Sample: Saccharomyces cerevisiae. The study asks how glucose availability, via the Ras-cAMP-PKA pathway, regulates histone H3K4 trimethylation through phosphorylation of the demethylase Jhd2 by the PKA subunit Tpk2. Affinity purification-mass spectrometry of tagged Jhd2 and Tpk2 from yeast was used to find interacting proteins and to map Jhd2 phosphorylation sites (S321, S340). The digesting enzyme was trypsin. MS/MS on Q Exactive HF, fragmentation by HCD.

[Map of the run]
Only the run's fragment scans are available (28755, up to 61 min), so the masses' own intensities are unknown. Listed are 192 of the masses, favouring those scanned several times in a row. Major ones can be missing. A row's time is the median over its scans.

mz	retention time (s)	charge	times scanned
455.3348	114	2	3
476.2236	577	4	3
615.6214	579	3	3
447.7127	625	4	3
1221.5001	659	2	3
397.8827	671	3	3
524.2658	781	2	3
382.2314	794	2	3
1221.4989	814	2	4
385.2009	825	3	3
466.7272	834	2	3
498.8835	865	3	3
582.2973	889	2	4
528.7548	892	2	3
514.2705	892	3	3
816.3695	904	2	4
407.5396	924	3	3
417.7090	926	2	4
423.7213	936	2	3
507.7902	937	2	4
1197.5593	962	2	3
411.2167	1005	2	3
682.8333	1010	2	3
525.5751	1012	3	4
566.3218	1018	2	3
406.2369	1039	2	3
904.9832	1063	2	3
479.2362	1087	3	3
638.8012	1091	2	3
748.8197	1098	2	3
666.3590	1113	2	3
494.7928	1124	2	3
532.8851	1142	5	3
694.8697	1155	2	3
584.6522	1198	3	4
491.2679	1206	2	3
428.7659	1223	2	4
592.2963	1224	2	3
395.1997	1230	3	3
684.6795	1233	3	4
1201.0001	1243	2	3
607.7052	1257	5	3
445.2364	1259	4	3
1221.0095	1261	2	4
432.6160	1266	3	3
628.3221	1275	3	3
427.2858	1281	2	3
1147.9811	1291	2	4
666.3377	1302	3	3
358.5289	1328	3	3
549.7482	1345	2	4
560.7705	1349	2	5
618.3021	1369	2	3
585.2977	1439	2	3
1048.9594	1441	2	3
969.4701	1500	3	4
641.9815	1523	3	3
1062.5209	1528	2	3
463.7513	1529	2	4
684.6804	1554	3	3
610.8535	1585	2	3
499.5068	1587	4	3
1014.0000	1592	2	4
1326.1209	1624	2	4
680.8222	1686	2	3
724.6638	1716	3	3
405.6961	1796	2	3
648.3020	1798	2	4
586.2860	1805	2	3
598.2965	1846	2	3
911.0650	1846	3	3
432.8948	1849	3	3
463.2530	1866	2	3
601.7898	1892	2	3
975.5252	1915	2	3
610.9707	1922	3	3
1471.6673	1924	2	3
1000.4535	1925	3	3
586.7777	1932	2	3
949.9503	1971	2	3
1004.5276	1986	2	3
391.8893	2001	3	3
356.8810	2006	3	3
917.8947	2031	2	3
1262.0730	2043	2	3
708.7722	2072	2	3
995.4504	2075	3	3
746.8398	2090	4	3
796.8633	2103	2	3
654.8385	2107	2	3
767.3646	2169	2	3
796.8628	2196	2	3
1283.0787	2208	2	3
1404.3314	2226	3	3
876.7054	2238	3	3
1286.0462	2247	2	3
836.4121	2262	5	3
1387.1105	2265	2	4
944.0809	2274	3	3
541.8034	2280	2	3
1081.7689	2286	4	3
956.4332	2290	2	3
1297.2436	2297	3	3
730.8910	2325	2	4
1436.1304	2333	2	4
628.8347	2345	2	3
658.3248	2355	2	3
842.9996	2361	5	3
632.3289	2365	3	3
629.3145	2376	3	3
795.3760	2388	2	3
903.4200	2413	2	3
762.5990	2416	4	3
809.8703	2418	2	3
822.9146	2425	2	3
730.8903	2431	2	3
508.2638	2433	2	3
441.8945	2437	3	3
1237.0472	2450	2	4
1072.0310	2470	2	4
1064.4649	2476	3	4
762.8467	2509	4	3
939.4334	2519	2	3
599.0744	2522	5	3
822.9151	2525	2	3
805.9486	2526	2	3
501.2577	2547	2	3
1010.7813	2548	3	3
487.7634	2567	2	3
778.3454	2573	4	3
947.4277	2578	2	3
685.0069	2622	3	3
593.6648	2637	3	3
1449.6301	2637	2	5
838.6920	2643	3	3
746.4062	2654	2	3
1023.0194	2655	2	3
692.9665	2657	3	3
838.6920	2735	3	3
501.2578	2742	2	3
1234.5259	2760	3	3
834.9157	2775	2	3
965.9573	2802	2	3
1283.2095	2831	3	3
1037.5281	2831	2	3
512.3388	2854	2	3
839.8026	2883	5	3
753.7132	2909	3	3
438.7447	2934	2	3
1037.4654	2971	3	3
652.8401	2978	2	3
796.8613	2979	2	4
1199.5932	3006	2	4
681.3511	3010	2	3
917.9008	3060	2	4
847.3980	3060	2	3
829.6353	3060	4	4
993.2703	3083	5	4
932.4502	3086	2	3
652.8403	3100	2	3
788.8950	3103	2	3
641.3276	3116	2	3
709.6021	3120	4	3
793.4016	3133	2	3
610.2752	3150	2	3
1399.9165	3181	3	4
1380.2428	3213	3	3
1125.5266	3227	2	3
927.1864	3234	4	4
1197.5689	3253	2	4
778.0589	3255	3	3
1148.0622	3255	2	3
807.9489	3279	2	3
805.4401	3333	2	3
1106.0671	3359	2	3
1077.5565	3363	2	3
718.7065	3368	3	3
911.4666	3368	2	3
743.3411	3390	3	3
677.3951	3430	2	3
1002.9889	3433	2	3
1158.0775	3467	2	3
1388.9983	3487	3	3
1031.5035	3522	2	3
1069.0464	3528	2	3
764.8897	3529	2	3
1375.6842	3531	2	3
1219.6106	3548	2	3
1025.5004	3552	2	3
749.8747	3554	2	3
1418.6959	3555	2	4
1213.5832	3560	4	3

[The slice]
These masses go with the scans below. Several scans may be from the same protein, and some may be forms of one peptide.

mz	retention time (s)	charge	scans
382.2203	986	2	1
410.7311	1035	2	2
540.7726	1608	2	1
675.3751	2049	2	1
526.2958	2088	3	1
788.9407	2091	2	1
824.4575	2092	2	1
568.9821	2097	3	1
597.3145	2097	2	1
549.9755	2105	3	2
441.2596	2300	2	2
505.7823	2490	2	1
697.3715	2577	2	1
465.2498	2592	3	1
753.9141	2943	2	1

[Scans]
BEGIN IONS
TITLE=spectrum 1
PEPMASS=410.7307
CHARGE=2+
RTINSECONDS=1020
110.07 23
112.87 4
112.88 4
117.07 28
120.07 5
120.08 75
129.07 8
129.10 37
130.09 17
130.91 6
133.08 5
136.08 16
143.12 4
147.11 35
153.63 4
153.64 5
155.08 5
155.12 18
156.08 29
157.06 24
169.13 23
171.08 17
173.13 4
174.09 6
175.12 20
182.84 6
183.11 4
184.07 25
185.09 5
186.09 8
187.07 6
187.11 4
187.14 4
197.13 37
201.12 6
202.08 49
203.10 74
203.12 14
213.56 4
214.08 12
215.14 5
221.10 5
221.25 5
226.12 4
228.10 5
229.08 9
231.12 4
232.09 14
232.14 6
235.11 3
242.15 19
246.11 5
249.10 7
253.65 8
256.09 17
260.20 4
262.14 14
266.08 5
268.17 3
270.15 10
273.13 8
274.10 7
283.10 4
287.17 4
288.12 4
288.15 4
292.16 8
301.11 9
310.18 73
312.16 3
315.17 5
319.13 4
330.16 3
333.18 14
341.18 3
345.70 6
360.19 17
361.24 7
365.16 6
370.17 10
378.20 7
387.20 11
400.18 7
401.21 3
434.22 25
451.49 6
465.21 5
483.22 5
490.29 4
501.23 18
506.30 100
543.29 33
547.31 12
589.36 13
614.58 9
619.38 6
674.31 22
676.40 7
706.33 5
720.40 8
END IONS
Sequence: [+57.0215]-SGIPVYK [highly likely, 85%] or none of these [less likely, 15%]
Protein: Histone demethylase JHD2 (JHD2, P47156)
Fragment annotation: 117.07 a1, 129.10 y1-18, 130.09 y1-17, 136.08 Y immonium, 147.11 y1, 174.09 a2, 184.07 b2-18, 202.08 b2, 253.65 y4^2, 268.17 int(GIP), 287.17 a3, 292.16 y2-18, 310.18 y2, 315.17 b3, 360.19 int(PVY), 506.30 y4, 619.38 y5, 676.40 y6

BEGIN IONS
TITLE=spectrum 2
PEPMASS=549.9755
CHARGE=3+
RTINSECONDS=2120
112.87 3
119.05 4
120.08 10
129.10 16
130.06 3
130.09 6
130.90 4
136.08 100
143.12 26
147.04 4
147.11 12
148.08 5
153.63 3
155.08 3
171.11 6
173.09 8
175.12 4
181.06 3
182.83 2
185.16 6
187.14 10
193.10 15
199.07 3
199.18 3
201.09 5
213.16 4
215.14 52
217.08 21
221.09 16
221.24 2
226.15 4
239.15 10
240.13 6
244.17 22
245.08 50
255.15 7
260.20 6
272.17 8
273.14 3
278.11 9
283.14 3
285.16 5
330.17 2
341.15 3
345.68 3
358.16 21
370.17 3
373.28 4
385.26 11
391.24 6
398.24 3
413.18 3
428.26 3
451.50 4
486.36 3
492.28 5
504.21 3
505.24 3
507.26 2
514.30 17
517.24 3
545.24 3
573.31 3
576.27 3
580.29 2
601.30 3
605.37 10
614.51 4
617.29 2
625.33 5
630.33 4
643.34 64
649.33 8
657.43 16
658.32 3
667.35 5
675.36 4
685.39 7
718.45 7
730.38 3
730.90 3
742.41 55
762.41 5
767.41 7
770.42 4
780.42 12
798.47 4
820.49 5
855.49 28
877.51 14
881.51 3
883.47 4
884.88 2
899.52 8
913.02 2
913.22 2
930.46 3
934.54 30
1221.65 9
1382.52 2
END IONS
Sequence: AVQKPNEYIITFPK [almost certain, 99%]
Protein: Histone demethylase JHD2 (JHD2, P47156)
Fragment annotation: 120.08 F immonium, 129.10 y1-18, 130.09 y1-17, 136.08 Y immonium, 143.12 a2, 147.11 y1, 171.11 b2, 226.15 y2-18, 244.17 y2, 341.15 int(PNE), 391.24 y3, 492.28 y4, 605.37 y5, 675.36 y11^2, 718.45 y6, 730.90 y12-17^2, 742.41 b13-18^2, 767.41 b7, 780.42 y13-17^2, 881.51 y7, 930.46 b8, 1221.65 y10
Likely also present: DELVEELPR (2+), giving 175.12 y1, 245.08 b2, 272.17 y2, 358.16 b3, 385.26 y3, 514.30 y4, 643.34 y5, 855.49 y7

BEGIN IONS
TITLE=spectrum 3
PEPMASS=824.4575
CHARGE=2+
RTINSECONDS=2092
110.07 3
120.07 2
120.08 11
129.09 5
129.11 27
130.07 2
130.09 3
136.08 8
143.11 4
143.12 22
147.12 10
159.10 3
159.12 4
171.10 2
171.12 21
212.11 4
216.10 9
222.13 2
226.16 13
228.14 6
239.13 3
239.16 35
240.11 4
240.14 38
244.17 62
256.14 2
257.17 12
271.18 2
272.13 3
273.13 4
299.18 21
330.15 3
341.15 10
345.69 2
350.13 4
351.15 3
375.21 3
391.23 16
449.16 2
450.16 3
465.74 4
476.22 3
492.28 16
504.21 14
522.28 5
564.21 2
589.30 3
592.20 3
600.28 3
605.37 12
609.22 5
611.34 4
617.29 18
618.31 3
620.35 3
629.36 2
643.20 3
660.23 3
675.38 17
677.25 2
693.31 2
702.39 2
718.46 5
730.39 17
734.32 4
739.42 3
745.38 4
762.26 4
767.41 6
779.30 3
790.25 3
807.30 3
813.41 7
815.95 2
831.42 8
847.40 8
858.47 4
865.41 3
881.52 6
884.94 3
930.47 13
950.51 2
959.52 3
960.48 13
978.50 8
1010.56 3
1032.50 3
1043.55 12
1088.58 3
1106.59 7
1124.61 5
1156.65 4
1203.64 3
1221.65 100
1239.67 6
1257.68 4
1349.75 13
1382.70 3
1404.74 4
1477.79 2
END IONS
Same neutral mass as scan 2, at another charge and at about the same time. Shared peaks include scan 2's b7, b8, y3, y4, y5, y7, y10 and y11^2.
Sequence: AVQKPNEYIITFPK [almost certain, 99%]
Protein: Histone demethylase JHD2 (JHD2, P47156)
Fragment annotation: 341.15 int(PNE), 391.23 y3, 465.74 b8^2, 492.28 y4, 504.21 int(PNEY), 522.28 b9^2, 605.37 y5, 611.34 y10^2, 617.29 int(PNEYI), 620.35 b6-18, 629.36 b11^2, 675.38 y11^2, 739.42 y12^2, 767.41 b7, 815.95 parent-17^2, 881.52 y7, 930.47 b8, 1010.56 y8, 1043.55 b9, 1106.59 y9-18, 1124.61 y9, 1156.65 b10, 1203.64 y10-18, 1221.65 y10, 1239.67 b11-18, 1257.68 b11, 1349.75 y11, 1404.74 b12, 1477.79 y12

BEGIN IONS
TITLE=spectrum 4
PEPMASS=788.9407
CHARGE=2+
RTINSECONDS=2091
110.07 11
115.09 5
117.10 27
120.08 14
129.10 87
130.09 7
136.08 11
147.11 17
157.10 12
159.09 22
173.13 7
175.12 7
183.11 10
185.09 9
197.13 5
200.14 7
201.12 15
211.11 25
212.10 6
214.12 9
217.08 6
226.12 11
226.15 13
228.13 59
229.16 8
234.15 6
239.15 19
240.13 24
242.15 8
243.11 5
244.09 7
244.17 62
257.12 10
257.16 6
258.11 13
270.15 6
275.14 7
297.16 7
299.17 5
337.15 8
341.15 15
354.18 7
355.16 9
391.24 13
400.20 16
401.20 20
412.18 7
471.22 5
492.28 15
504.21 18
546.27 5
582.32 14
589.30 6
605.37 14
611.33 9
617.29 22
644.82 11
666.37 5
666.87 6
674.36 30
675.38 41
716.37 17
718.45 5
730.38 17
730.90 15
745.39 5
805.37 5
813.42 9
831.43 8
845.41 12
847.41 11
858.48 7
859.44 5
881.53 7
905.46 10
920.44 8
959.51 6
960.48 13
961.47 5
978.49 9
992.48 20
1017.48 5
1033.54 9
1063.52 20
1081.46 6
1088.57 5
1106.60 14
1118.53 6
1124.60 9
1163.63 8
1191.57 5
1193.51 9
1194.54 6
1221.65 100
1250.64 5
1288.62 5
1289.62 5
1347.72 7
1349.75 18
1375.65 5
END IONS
Against scan 3, the neutral mass is about 71.03 Da lighter. Recurring here: that scan's y3, y4, y5, y9, y10, y10^2, y11 and y11^2. Shifted by that mass: scan 3's b8 to 859.44 (b7 here).
Sequence: VQKPNEYIITFPK [almost certain, 99%]
Protein: Histone demethylase JHD2 (JHD2, P47156)
Fragment annotation: 120.08 F immonium, 129.10 y1-18, 130.09 y1-17, 136.08 Y immonium, 147.11 y1, 200.14 a2, 211.11 b2-17, 226.15 y2-18, 228.13 b2, 244.17 y2, 341.15 int(PNE), 391.24 y3, 492.28 y4, 504.21 int(PNEY), 605.37 y5, 611.33 y10^2, 617.29 int(PNEYI), 666.37 y11-18^2, 666.87 y11-17^2, 675.38 y11^2, 718.45 y6, 730.38 int(PNEYII), 730.90 y12-17^2, 859.44 b7, 1106.60 y9-18, 1124.60 y9, 1221.65 y10, 1349.75 y11

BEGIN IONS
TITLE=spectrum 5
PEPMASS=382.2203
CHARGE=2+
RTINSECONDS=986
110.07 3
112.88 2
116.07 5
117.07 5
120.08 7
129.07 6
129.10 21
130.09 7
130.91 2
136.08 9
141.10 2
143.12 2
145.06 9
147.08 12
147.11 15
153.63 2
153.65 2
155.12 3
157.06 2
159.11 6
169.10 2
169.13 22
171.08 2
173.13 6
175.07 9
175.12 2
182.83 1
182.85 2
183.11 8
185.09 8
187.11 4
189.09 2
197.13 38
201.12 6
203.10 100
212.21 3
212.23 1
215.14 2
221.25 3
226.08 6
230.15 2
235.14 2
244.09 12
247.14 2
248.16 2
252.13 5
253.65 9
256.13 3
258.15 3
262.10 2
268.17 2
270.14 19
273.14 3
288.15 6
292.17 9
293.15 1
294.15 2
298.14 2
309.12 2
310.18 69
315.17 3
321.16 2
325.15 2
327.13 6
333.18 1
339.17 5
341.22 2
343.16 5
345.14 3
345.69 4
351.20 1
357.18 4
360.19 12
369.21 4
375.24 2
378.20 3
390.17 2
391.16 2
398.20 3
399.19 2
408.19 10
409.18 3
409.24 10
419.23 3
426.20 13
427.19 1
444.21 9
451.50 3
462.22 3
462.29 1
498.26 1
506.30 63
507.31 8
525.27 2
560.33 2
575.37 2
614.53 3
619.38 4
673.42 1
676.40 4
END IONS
Relative to scan 1, the neutral mass is about 57.02 Da lighter. Recurring here: scan 1's y1, y2, y4, y4^2, y5 and y6. Moved by the same mass: that scan's b2 to 145.06, b3 to 258.15.
Sequence: SGIPVYK [almost certain, 99%]
Protein: Histone demethylase JHD2 (JHD2, P47156)
Fragment annotation: 117.07 a2, 129.10 y1-18, 130.09 y1-17, 136.08 Y immonium, 145.06 b2, 147.11 y1, 230.15 a3, 253.65 y4^2, 258.15 b3, 268.17 int(GIP), 292.17 y2-18, 293.15 y2-17, 310.18 y2, 360.19 int(PVY), 409.24 y3, 506.30 y4, 619.38 y5, 676.40 y6

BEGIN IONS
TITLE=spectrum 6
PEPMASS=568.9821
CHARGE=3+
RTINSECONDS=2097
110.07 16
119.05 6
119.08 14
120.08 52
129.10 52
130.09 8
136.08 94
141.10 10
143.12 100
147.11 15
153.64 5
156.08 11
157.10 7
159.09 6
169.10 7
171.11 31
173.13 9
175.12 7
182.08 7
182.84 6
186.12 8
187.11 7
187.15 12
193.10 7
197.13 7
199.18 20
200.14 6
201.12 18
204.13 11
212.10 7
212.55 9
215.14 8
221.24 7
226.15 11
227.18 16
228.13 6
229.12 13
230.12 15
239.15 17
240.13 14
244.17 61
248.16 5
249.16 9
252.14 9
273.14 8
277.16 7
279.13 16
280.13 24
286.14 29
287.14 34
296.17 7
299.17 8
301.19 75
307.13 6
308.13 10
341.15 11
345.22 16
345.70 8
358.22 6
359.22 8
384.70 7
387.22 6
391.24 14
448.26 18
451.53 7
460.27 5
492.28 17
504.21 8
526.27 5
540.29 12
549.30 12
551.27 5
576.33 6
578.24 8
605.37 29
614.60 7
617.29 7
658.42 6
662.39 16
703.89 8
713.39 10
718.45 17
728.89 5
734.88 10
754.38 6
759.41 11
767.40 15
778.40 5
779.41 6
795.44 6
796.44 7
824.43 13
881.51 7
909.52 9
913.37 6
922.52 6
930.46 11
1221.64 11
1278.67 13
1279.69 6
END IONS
Against scan 2, the neutral mass is about 57.02 Da heavier. The peaks in common include scan 2's b2, y1, y2, y3, y4, y5, y6 and y7. Moved by the same mass, divided by the ion's charge: that scan's b7 to 824.43, y10 to 1278.67, y11^2 to 703.89.
Sequence: AVQKPNE[+57.0215]YIITFPK [about even, 60%] or AVQK[+57.0215]PNEYIITFPK [less likely, 10%] or none of these [less likely, 30%]
The doubt is over which residue is modified.
Protein: Histone demethylase JHD2 (JHD2, P47156), if the peptide is right
Fragment annotation for the first candidate: 120.08 F immonium, 129.10 y1-18, 130.09 y1-17, 136.08 Y immonium, 143.12 a2, 147.11 y1, 171.11 b2, 226.15 y2-18, 244.17 y2, 299.17 b3, 391.24 y3, 492.28 y4, 605.37 y5, 703.89 y11^2, 718.45 y6, 824.43 b7, 881.51 y7, 1278.67 y10

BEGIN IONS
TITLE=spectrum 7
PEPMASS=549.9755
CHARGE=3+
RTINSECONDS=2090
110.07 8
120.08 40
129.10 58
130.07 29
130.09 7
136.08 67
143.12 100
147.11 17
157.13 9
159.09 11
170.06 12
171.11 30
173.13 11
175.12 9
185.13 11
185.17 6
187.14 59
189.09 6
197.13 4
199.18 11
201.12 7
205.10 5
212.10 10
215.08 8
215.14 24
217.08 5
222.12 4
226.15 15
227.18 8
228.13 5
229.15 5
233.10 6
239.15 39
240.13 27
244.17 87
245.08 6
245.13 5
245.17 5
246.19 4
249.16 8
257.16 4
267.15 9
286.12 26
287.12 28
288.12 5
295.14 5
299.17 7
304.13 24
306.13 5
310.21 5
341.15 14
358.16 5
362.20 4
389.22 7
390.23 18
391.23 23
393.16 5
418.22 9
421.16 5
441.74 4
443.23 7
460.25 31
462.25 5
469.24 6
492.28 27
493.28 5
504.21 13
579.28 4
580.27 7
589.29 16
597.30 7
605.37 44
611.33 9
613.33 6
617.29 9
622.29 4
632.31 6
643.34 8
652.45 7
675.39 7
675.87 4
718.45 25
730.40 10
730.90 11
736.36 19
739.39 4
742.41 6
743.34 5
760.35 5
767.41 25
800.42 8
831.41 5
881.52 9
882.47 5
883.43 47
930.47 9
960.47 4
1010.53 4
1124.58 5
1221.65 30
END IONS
Same precursor as scan 2. The peaks in common include scan 2's y1, y2, y3, y4, y5, y6, y7 and y10.
Sequence: AVQKPNEYIITFPK [almost certain, 99%]
Protein: Histone demethylase JHD2 (JHD2, P47156)
Fragment annotation: 120.08 F immonium, 129.10 y1-18, 130.09 y1-17, 136.08 Y immonium, 143.12 a2, 147.11 y1, 171.11 b2, 187.14 int(IT-28), 197.13 int(IT-18), 199.18 int(II-28), 212.10 int(PN), 215.14 int(IT), 226.15 y2-18, 227.18 int(II), 228.13 int(VQ), 244.17 y2, 245.13 int(FP), 299.17 b3, 341.15 int(PNE), 391.23 y3, 469.24 int(KPNE), 492.28 y4, 493.28 y12^3, 504.21 int(PNEY), 605.37 y5, 611.33 y10^2, 617.29 int(PNEYI), 718.45 y6, 730.40 y12-18^2, 730.90 y12-17^2, 767.41 b7, 881.52 y7, 930.47 b8, 1221.65 y10

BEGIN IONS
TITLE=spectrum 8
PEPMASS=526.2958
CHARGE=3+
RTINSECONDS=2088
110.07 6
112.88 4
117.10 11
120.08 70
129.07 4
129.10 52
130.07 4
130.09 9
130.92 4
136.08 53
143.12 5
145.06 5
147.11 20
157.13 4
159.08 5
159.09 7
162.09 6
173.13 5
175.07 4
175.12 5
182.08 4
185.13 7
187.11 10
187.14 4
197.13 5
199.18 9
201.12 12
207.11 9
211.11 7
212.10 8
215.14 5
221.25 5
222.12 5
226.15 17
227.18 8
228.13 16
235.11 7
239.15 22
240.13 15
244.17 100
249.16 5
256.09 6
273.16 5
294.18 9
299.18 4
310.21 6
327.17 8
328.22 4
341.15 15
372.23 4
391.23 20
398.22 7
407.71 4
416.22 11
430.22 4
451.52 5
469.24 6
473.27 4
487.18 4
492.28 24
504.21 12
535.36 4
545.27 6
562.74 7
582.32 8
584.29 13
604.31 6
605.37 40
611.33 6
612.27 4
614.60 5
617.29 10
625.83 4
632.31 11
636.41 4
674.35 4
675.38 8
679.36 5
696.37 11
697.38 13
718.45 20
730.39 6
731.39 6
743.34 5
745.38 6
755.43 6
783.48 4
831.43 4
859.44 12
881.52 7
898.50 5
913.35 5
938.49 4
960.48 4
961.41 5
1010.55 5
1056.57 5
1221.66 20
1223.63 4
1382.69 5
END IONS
Same neutral mass as scan 4, in a different charge state and at about the same time. Recurring here: that scan's y2, y3, y4, y5, y6, y10, y10^2 and y11^2.
Sequence: VQKPNEYIITFPK [almost certain, 99%]
Protein: Histone demethylase JHD2 (JHD2, P47156)
Fragment annotation: 120.08 F immonium, 129.10 y1-18, 130.09 y1-17, 136.08 Y immonium, 147.11 y1, 187.14 int(IT-28), 197.13 int(IT-18), 199.18 int(II-28), 211.11 b2-17, 212.10 int(PN), 215.14 int(IT), 226.15 y2-18, 227.18 int(II), 228.13 b2, 244.17 y2, 294.18 y5-18^2, 310.21 int(IIT-18), 328.22 int(IIT), 341.15 int(PNE), 391.23 y3, 430.22 b7^2, 469.24 int(KPNE), 492.28 y4, 504.21 int(PNEY), 605.37 y5, 611.33 y10^2, 617.29 int(PNEYI), 675.38 y11^2, 696.37 b6, 718.45 y6, 859.44 b7, 881.52 y7, 1010.55 y8, 1221.66 y10

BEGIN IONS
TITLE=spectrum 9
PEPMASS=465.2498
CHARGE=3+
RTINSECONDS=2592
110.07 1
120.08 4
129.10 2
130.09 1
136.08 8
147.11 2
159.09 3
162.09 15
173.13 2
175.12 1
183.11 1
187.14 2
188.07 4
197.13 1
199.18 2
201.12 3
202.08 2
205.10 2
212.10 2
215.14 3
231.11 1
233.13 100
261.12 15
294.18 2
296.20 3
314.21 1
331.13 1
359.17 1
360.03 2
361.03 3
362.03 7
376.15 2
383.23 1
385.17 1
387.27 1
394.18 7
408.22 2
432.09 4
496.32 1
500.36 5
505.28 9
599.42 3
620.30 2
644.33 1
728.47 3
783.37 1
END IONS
Sequence: VTLISPYDPNFK [almost certain, 99%]
Protein: Histone demethylase JHD2 (JHD2, P47156)
Fragment annotation: 120.08 F immonium, 129.10 y1-18, 130.09 y1-17, 136.08 Y immonium, 147.11 y1, 173.13 a2, 183.11 b2-18, 201.12 b2, 294.18 y2, 296.20 b3-18, 314.21 b3, 408.22 y3, 496.32 b5-18, 505.28 y4, 620.30 y5, 783.37 y6

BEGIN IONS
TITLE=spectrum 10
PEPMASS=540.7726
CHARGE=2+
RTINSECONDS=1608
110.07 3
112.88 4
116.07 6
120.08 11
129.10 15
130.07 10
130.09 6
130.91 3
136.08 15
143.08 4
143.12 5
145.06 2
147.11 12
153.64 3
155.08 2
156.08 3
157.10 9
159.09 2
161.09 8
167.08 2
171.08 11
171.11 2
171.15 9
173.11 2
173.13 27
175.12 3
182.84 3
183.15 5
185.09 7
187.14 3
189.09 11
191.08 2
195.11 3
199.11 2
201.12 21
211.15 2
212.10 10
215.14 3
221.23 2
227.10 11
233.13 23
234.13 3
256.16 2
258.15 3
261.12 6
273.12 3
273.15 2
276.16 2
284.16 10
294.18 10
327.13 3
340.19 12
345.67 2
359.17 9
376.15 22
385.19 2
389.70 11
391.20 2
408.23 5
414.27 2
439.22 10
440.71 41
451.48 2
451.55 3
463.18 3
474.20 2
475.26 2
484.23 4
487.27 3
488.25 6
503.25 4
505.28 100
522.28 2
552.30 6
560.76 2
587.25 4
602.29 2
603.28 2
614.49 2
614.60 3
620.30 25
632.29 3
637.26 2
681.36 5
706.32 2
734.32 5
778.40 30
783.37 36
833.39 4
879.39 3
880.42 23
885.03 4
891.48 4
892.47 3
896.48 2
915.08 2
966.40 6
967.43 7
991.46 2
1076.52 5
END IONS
Relative to scan 9, this peptide measures about 313.20 Da lighter. Recurring here: scan 9's y1, y2, y3, y4, y5 and y6.
Sequence: ISPYDPNFK [almost certain, 99%]
Protein: Histone demethylase JHD2 (JHD2, P47156)
Fragment annotation: 120.08 F immonium, 129.10 y1-18, 130.09 y1-17, 136.08 Y immonium, 147.11 y1, 157.10 int(SP-28), 167.08 int(SP-18), 173.13 a2, 185.09 int(SP), 201.12 b2, 212.10 int(PN), 233.13 int(PY-28), 261.12 int(PY), 294.18 y2, 327.13 int(DPN), 359.17 int(PNF), 376.15 int(PYD), 391.20 y3-17, 408.23 y3, 440.71 y7^2, 463.18 int(SPYD), 474.20 int(DPNF), 484.23 y8^2, 488.25 y4-17, 505.28 y4, 587.25 int(PYDPN), 602.29 y5-18, 603.28 y5-17, 620.30 y5, 734.32 int(PYDPNF), 783.37 y6, 880.42 y7

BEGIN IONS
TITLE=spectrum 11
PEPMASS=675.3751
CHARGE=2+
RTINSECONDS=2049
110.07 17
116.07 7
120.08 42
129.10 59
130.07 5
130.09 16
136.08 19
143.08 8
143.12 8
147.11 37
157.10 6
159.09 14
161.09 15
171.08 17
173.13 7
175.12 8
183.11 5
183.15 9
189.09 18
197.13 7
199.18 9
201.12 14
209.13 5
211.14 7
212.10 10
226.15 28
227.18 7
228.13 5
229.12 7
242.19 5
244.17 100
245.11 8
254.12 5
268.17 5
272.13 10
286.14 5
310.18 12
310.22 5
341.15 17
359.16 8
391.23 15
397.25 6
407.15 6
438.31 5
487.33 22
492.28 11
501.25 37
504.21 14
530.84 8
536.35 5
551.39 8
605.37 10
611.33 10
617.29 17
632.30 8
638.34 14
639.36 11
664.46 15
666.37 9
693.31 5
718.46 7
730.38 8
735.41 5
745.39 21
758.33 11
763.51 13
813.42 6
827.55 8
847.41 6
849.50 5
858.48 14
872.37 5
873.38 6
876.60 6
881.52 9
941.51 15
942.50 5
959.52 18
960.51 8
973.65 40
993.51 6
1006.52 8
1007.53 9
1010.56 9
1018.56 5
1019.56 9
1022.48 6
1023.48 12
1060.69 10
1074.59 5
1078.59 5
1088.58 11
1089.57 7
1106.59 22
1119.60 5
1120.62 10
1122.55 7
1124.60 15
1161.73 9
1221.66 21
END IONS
Compared with scan 8, the neutral mass is about 227.13 Da lighter. Shared peaks include that scan's y3, y4, y5, y6, y7, y8, y10 and y10^2. Moved by the same mass: that scan's b7 to 632.30 (b5 here).
Sequence: KPNEYIITFPK [almost certain, 99%]
Protein: Histone demethylase JHD2 (JHD2, P47156)
Fragment annotation: 120.08 F immonium, 129.10 y1-18, 130.09 y1-17, 136.08 Y immonium, 147.11 y1, 209.13 b2-17, 226.15 b2, 244.17 y2, 341.15 int(PNE), 391.23 y3, 492.28 y4, 504.21 int(PNEY), 605.37 y5, 611.33 y10^2, 617.29 int(PNEYI), 632.30 b5, 666.37 parent-18^2, 718.46 y6, 730.38 int(PNEYII), 745.39 b6, 858.48 b7, 881.52 y7, 941.51 b8-18, 942.50 b8-17, 959.52 b8, 1010.56 y8, 1078.59 a9, 1088.58 b9-18, 1089.57 b9-17, 1106.59 b9, 1124.60 y9, 1221.66 y10

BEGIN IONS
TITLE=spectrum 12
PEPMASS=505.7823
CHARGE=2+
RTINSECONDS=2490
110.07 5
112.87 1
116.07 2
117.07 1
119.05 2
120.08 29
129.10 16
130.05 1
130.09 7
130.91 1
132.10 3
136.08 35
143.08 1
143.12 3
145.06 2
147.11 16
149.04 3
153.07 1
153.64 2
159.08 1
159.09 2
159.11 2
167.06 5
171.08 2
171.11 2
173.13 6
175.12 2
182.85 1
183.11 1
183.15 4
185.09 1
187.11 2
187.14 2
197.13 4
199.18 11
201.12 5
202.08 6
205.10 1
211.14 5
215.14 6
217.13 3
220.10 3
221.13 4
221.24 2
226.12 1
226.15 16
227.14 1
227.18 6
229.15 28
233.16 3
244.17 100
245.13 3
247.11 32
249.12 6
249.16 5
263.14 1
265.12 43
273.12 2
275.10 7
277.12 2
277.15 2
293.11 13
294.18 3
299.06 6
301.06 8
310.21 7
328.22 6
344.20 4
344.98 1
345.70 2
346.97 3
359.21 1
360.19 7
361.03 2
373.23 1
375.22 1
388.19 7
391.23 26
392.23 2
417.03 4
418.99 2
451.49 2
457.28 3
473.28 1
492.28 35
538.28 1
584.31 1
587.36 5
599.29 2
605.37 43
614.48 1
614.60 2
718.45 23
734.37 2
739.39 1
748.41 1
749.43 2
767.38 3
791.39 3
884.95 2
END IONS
Against scan 11, this peptide measures about 339.19 Da lighter. The peaks in common include scan 11's y1, y2, y3, y4, y5 and y6. Moved by the same mass: that scan's b5 to 293.11 (b2 here).
Sequence: EYIITFPK [almost certain, 99%]
Protein: Histone demethylase JHD2 (JHD2, P47156)
Fragment annotation: 120.08 F immonium, 129.10 y1-18, 130.09 y1-17, 136.08 Y immonium, 147.11 y1, 187.14 int(IT-28), 197.13 int(IT-18), 199.18 int(II-28), 215.14 int(IT), 217.13 int(FP-28), 221.13 int(TF-28), 226.15 y2-18, 227.14 y2-17, 227.18 int(II), 244.17 y2, 245.13 int(FP), 249.12 int(TF), 249.16 int(YI-28), 265.12 a2, 275.10 b2-18, 277.15 int(YI), 293.11 b2, 294.18 y5-18^2, 310.21 int(IIT-18), 328.22 int(IIT), 373.23 y3-18, 388.19 b3-18, 391.23 y3, 492.28 y4, 587.36 y5-18, 605.37 y5, 718.45 y6

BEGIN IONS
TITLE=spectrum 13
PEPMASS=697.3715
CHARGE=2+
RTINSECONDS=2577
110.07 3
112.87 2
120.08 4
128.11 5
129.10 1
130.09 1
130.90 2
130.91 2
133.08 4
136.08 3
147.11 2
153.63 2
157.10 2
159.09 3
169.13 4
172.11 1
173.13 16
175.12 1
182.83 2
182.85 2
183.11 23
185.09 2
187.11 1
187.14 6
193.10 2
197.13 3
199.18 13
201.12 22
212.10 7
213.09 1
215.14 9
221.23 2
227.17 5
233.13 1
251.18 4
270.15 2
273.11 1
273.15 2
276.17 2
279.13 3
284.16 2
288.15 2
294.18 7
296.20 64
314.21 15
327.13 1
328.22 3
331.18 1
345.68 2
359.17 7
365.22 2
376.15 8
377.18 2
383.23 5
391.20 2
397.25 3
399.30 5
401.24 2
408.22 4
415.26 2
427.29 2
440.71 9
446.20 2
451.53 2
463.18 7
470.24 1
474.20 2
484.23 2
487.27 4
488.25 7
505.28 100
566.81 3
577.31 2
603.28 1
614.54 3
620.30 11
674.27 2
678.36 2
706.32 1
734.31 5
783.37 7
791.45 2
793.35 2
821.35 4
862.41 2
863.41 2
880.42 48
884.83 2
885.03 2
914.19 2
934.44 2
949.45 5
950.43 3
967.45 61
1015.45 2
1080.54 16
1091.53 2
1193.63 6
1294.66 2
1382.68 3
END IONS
Same neutral mass as scan 9, in a different charge state and at about the same time. The peaks in common include that scan's b2, b3, y1, y2, y3, y4, y5 and y6.
Sequence: VTLISPYDPNFK [almost certain, 99%]
Protein: Histone demethylase JHD2 (JHD2, P47156)
Fragment annotation: 120.08 F immonium, 129.10 y1-18, 130.09 y1-17, 136.08 Y immonium, 147.11 y1, 157.10 int(SP-28), 173.13 a2, 183.11 b2-18, 185.09 int(SP), 187.14 int(TL-28), 197.13 int(TL-18), 199.18 int(LI-28), 201.12 b2, 212.10 int(PN), 213.09 int(DP), 215.14 int(TL), 227.17 int(LI), 276.17 y2-18, 294.18 y2, 296.20 b3-18, 314.21 b3, 327.13 int(DPN), 328.22 int(TLI), 359.17 int(PNF), 376.15 int(PYD), 391.20 y3-17, 399.30 a4, 408.22 y3, 415.26 int(TLIS), 427.29 b4, 440.71 y7^2, 463.18 int(SPYD), 474.20 int(DPNF), 484.23 y8^2, 487.27 y4-18, 488.25 y4-17, 505.28 y4, 603.28 y5-17, 620.30 y5, 734.31 int(PYDPNF), 783.37 y6, 862.41 y7-18, 880.42 y7, 949.45 y8-18, 950.43 y8-17, 967.45 y8, 1080.54 y9, 1193.63 y10, 1294.66 y11

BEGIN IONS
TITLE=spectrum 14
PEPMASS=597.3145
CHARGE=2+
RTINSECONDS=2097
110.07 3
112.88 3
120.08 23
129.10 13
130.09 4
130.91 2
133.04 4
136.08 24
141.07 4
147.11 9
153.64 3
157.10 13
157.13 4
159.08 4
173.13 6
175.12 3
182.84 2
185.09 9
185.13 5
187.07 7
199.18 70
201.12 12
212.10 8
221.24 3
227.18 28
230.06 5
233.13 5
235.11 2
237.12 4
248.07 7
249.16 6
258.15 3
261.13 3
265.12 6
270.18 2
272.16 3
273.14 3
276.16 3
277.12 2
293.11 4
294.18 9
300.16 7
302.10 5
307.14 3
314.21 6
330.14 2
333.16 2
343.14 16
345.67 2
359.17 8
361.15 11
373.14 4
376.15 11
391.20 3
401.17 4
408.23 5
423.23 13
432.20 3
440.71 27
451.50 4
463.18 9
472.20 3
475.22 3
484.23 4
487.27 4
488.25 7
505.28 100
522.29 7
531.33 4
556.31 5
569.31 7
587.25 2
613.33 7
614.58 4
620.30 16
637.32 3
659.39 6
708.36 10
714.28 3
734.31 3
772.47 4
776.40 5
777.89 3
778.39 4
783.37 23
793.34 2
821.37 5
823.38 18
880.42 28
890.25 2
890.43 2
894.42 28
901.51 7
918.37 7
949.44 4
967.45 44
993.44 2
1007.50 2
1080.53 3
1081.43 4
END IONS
Compared with scan 10, the neutral mass is about 113.08 Da heavier. The peaks in common include scan 10's y2, y3, y4, y5, y6, y7, y7^2 and y8^2. Moved by the same mass: that scan's b2 to 314.21 (b3 here).
Sequence: LISPYDPNFK [almost certain, 99%]
Protein: Histone demethylase JHD2 (JHD2, P47156)
Fragment annotation: 120.08 F immonium, 129.10 y1-18, 130.09 y1-17, 136.08 Y immonium, 147.11 y1, 157.10 int(SP-28), 173.13 int(IS-28), 185.09 int(SP), 199.18 a2, 201.12 int(IS), 212.10 int(PN), 227.18 b2, 233.13 int(PY-28), 261.13 int(PY), 294.18 y2, 314.21 b3, 359.17 int(PNF), 376.15 int(PYD), 391.20 y3-17, 408.23 y3, 440.71 y7^2, 463.18 int(SPYD), 475.22 y8-18^2, 484.23 y8^2, 487.27 y4-18, 488.25 y4-17, 505.28 y4, 556.31 b5-18, 587.25 int(PYDPN), 620.30 y5, 734.31 int(PYDPNF), 783.37 y6, 880.42 y7, 949.44 y8-18, 967.45 y8, 1080.53 y9

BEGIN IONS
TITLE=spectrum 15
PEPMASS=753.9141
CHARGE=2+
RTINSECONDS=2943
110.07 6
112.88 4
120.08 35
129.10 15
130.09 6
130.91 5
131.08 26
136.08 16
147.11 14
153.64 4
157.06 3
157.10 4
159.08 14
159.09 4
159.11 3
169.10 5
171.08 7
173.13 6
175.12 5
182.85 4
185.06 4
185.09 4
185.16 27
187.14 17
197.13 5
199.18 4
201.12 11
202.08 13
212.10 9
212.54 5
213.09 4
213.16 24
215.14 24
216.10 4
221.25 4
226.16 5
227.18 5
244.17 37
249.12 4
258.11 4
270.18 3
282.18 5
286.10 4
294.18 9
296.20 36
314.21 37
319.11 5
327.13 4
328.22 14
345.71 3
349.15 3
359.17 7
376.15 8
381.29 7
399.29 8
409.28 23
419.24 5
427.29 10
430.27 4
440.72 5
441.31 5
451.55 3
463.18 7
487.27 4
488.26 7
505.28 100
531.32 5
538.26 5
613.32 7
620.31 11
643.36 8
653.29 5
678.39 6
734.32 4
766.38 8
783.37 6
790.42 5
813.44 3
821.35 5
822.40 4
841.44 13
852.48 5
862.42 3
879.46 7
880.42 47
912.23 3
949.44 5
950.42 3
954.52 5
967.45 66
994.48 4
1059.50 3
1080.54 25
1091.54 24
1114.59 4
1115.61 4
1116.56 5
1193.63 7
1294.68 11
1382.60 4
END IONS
Compared with scan 13, the neutral mass is about 113.09 Da heavier. Shared peaks include that scan's y5, y6, y7, y7^2, y8, y9, y10 and y11. Moved by the same mass: that scan's b2 to 314.21 (b3 here), b3 to 427.29 (b4 here).
Sequence: LVTLISPYDPNFK [almost certain, 99%]
Protein: Histone demethylase JHD2 (JHD2, P47156)
Fragment annotation: 120.08 F immonium, 129.10 y1-18, 130.09 y1-17, 136.08 Y immonium, 147.11 y1, 157.10 int(SP-28), 173.13 int(VT-28), 185.09 int(SP), 185.16 a2, 187.14 int(TL-28), 197.13 int(TL-18), 199.18 int(LI-28), 201.12 int(VT), 212.10 int(PN), 213.09 int(DP), 213.16 b2, 215.14 int(TL), 227.18 int(LI), 294.18 y2, 296.20 b3-18, 314.21 b3, 327.13 int(DPN), 328.22 int(TLI), 359.17 int(PNF), 376.15 int(PYD), 399.29 a4, 409.28 b4-18, 427.29 b4, 440.72 y7^2, 463.18 int(SPYD), 487.27 y4-18, 488.26 y4-17, 505.28 y4, 620.31 y5, 734.32 int(PYDPNF), 783.37 y6, 862.42 y7-18, 880.42 y7, 949.44 y8-18, 950.42 y8-17, 967.45 y8, 1080.54 y9, 1193.63 y10, 1294.68 y11

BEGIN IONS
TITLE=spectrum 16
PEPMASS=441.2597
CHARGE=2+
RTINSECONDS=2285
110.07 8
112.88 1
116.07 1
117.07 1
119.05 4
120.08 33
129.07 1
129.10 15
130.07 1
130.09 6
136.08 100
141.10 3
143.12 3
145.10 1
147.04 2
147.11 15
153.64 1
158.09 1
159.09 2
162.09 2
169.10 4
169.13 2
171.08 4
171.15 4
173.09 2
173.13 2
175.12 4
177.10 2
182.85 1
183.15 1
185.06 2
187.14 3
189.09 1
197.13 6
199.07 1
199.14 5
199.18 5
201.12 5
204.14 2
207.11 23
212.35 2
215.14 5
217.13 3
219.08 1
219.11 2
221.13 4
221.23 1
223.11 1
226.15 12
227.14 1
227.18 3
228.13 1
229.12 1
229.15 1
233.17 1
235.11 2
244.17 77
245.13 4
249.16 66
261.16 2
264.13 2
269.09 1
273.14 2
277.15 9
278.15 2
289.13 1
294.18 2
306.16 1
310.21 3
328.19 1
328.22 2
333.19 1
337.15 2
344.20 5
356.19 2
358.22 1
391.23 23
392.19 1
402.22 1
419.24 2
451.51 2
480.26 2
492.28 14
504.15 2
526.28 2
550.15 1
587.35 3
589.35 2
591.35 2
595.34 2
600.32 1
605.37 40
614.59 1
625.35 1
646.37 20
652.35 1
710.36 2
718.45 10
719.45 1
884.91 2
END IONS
Against scan 12, this peptide measures about 129.05 Da lighter. The peaks in common include scan 12's y1, y2, y3, y4, y5 and y6.
Sequence: YIITFPK [almost certain, 99%]
Protein: Histone demethylase JHD2 (JHD2, P47156)
Fragment annotation: 120.08 F immonium, 129.10 y1-18, 130.09 y1-17, 136.08 Y immonium, 147.11 y1, 187.14 int(IT-28), 197.13 int(IT-18), 199.18 int(II-28), 215.14 int(IT), 217.13 int(FP-28), 226.15 y2-18, 227.14 y2-17, 227.18 int(II), 244.17 y2, 245.13 int(FP), 249.16 a2, 277.15 b2, 294.18 y5-18^2, 310.21 int(IIT-18), 328.22 int(IIT), 391.23 y3, 492.28 y4, 587.35 y5-18, 605.37 y5, 718.45 y6

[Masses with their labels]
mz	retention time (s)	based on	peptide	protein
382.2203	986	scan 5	SGIPVYK	JHD2
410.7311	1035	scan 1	[+57.0215]-SGIPVYK	JHD2
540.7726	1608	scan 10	ISPYDPNFK	JHD2
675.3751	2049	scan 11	KPNEYIITFPK	JHD2
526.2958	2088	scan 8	VQKPNEYIITFPK	JHD2
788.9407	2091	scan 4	VQKPNEYIITFPK	JHD2
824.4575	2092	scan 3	AVQKPNEYIITFPK	JHD2
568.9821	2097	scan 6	AVQKPNE[+57.0215]YIITFPK (uncertain)	JHD2, if the peptide is right
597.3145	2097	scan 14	LISPYDPNFK	JHD2
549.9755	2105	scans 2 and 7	AVQKPNEYIITFPK	JHD2
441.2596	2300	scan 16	YIITFPK	JHD2
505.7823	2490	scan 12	EYIITFPK	JHD2
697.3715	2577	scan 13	VTLISPYDPNFK	JHD2
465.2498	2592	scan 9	VTLISPYDPNFK	JHD2
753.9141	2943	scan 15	LVTLISPYDPNFK	JHD2

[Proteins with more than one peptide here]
- Scans 1, 2, 3, 4, 5, 7, 8, 9, 10, 11, 12, 13, 14, 15 and 16: 10 peptides of Histone demethylase JHD2 (JHD2, P47156). These scans cover residues 480-492 and 494-514 of its 728 residues. Scan 6 may belong here too.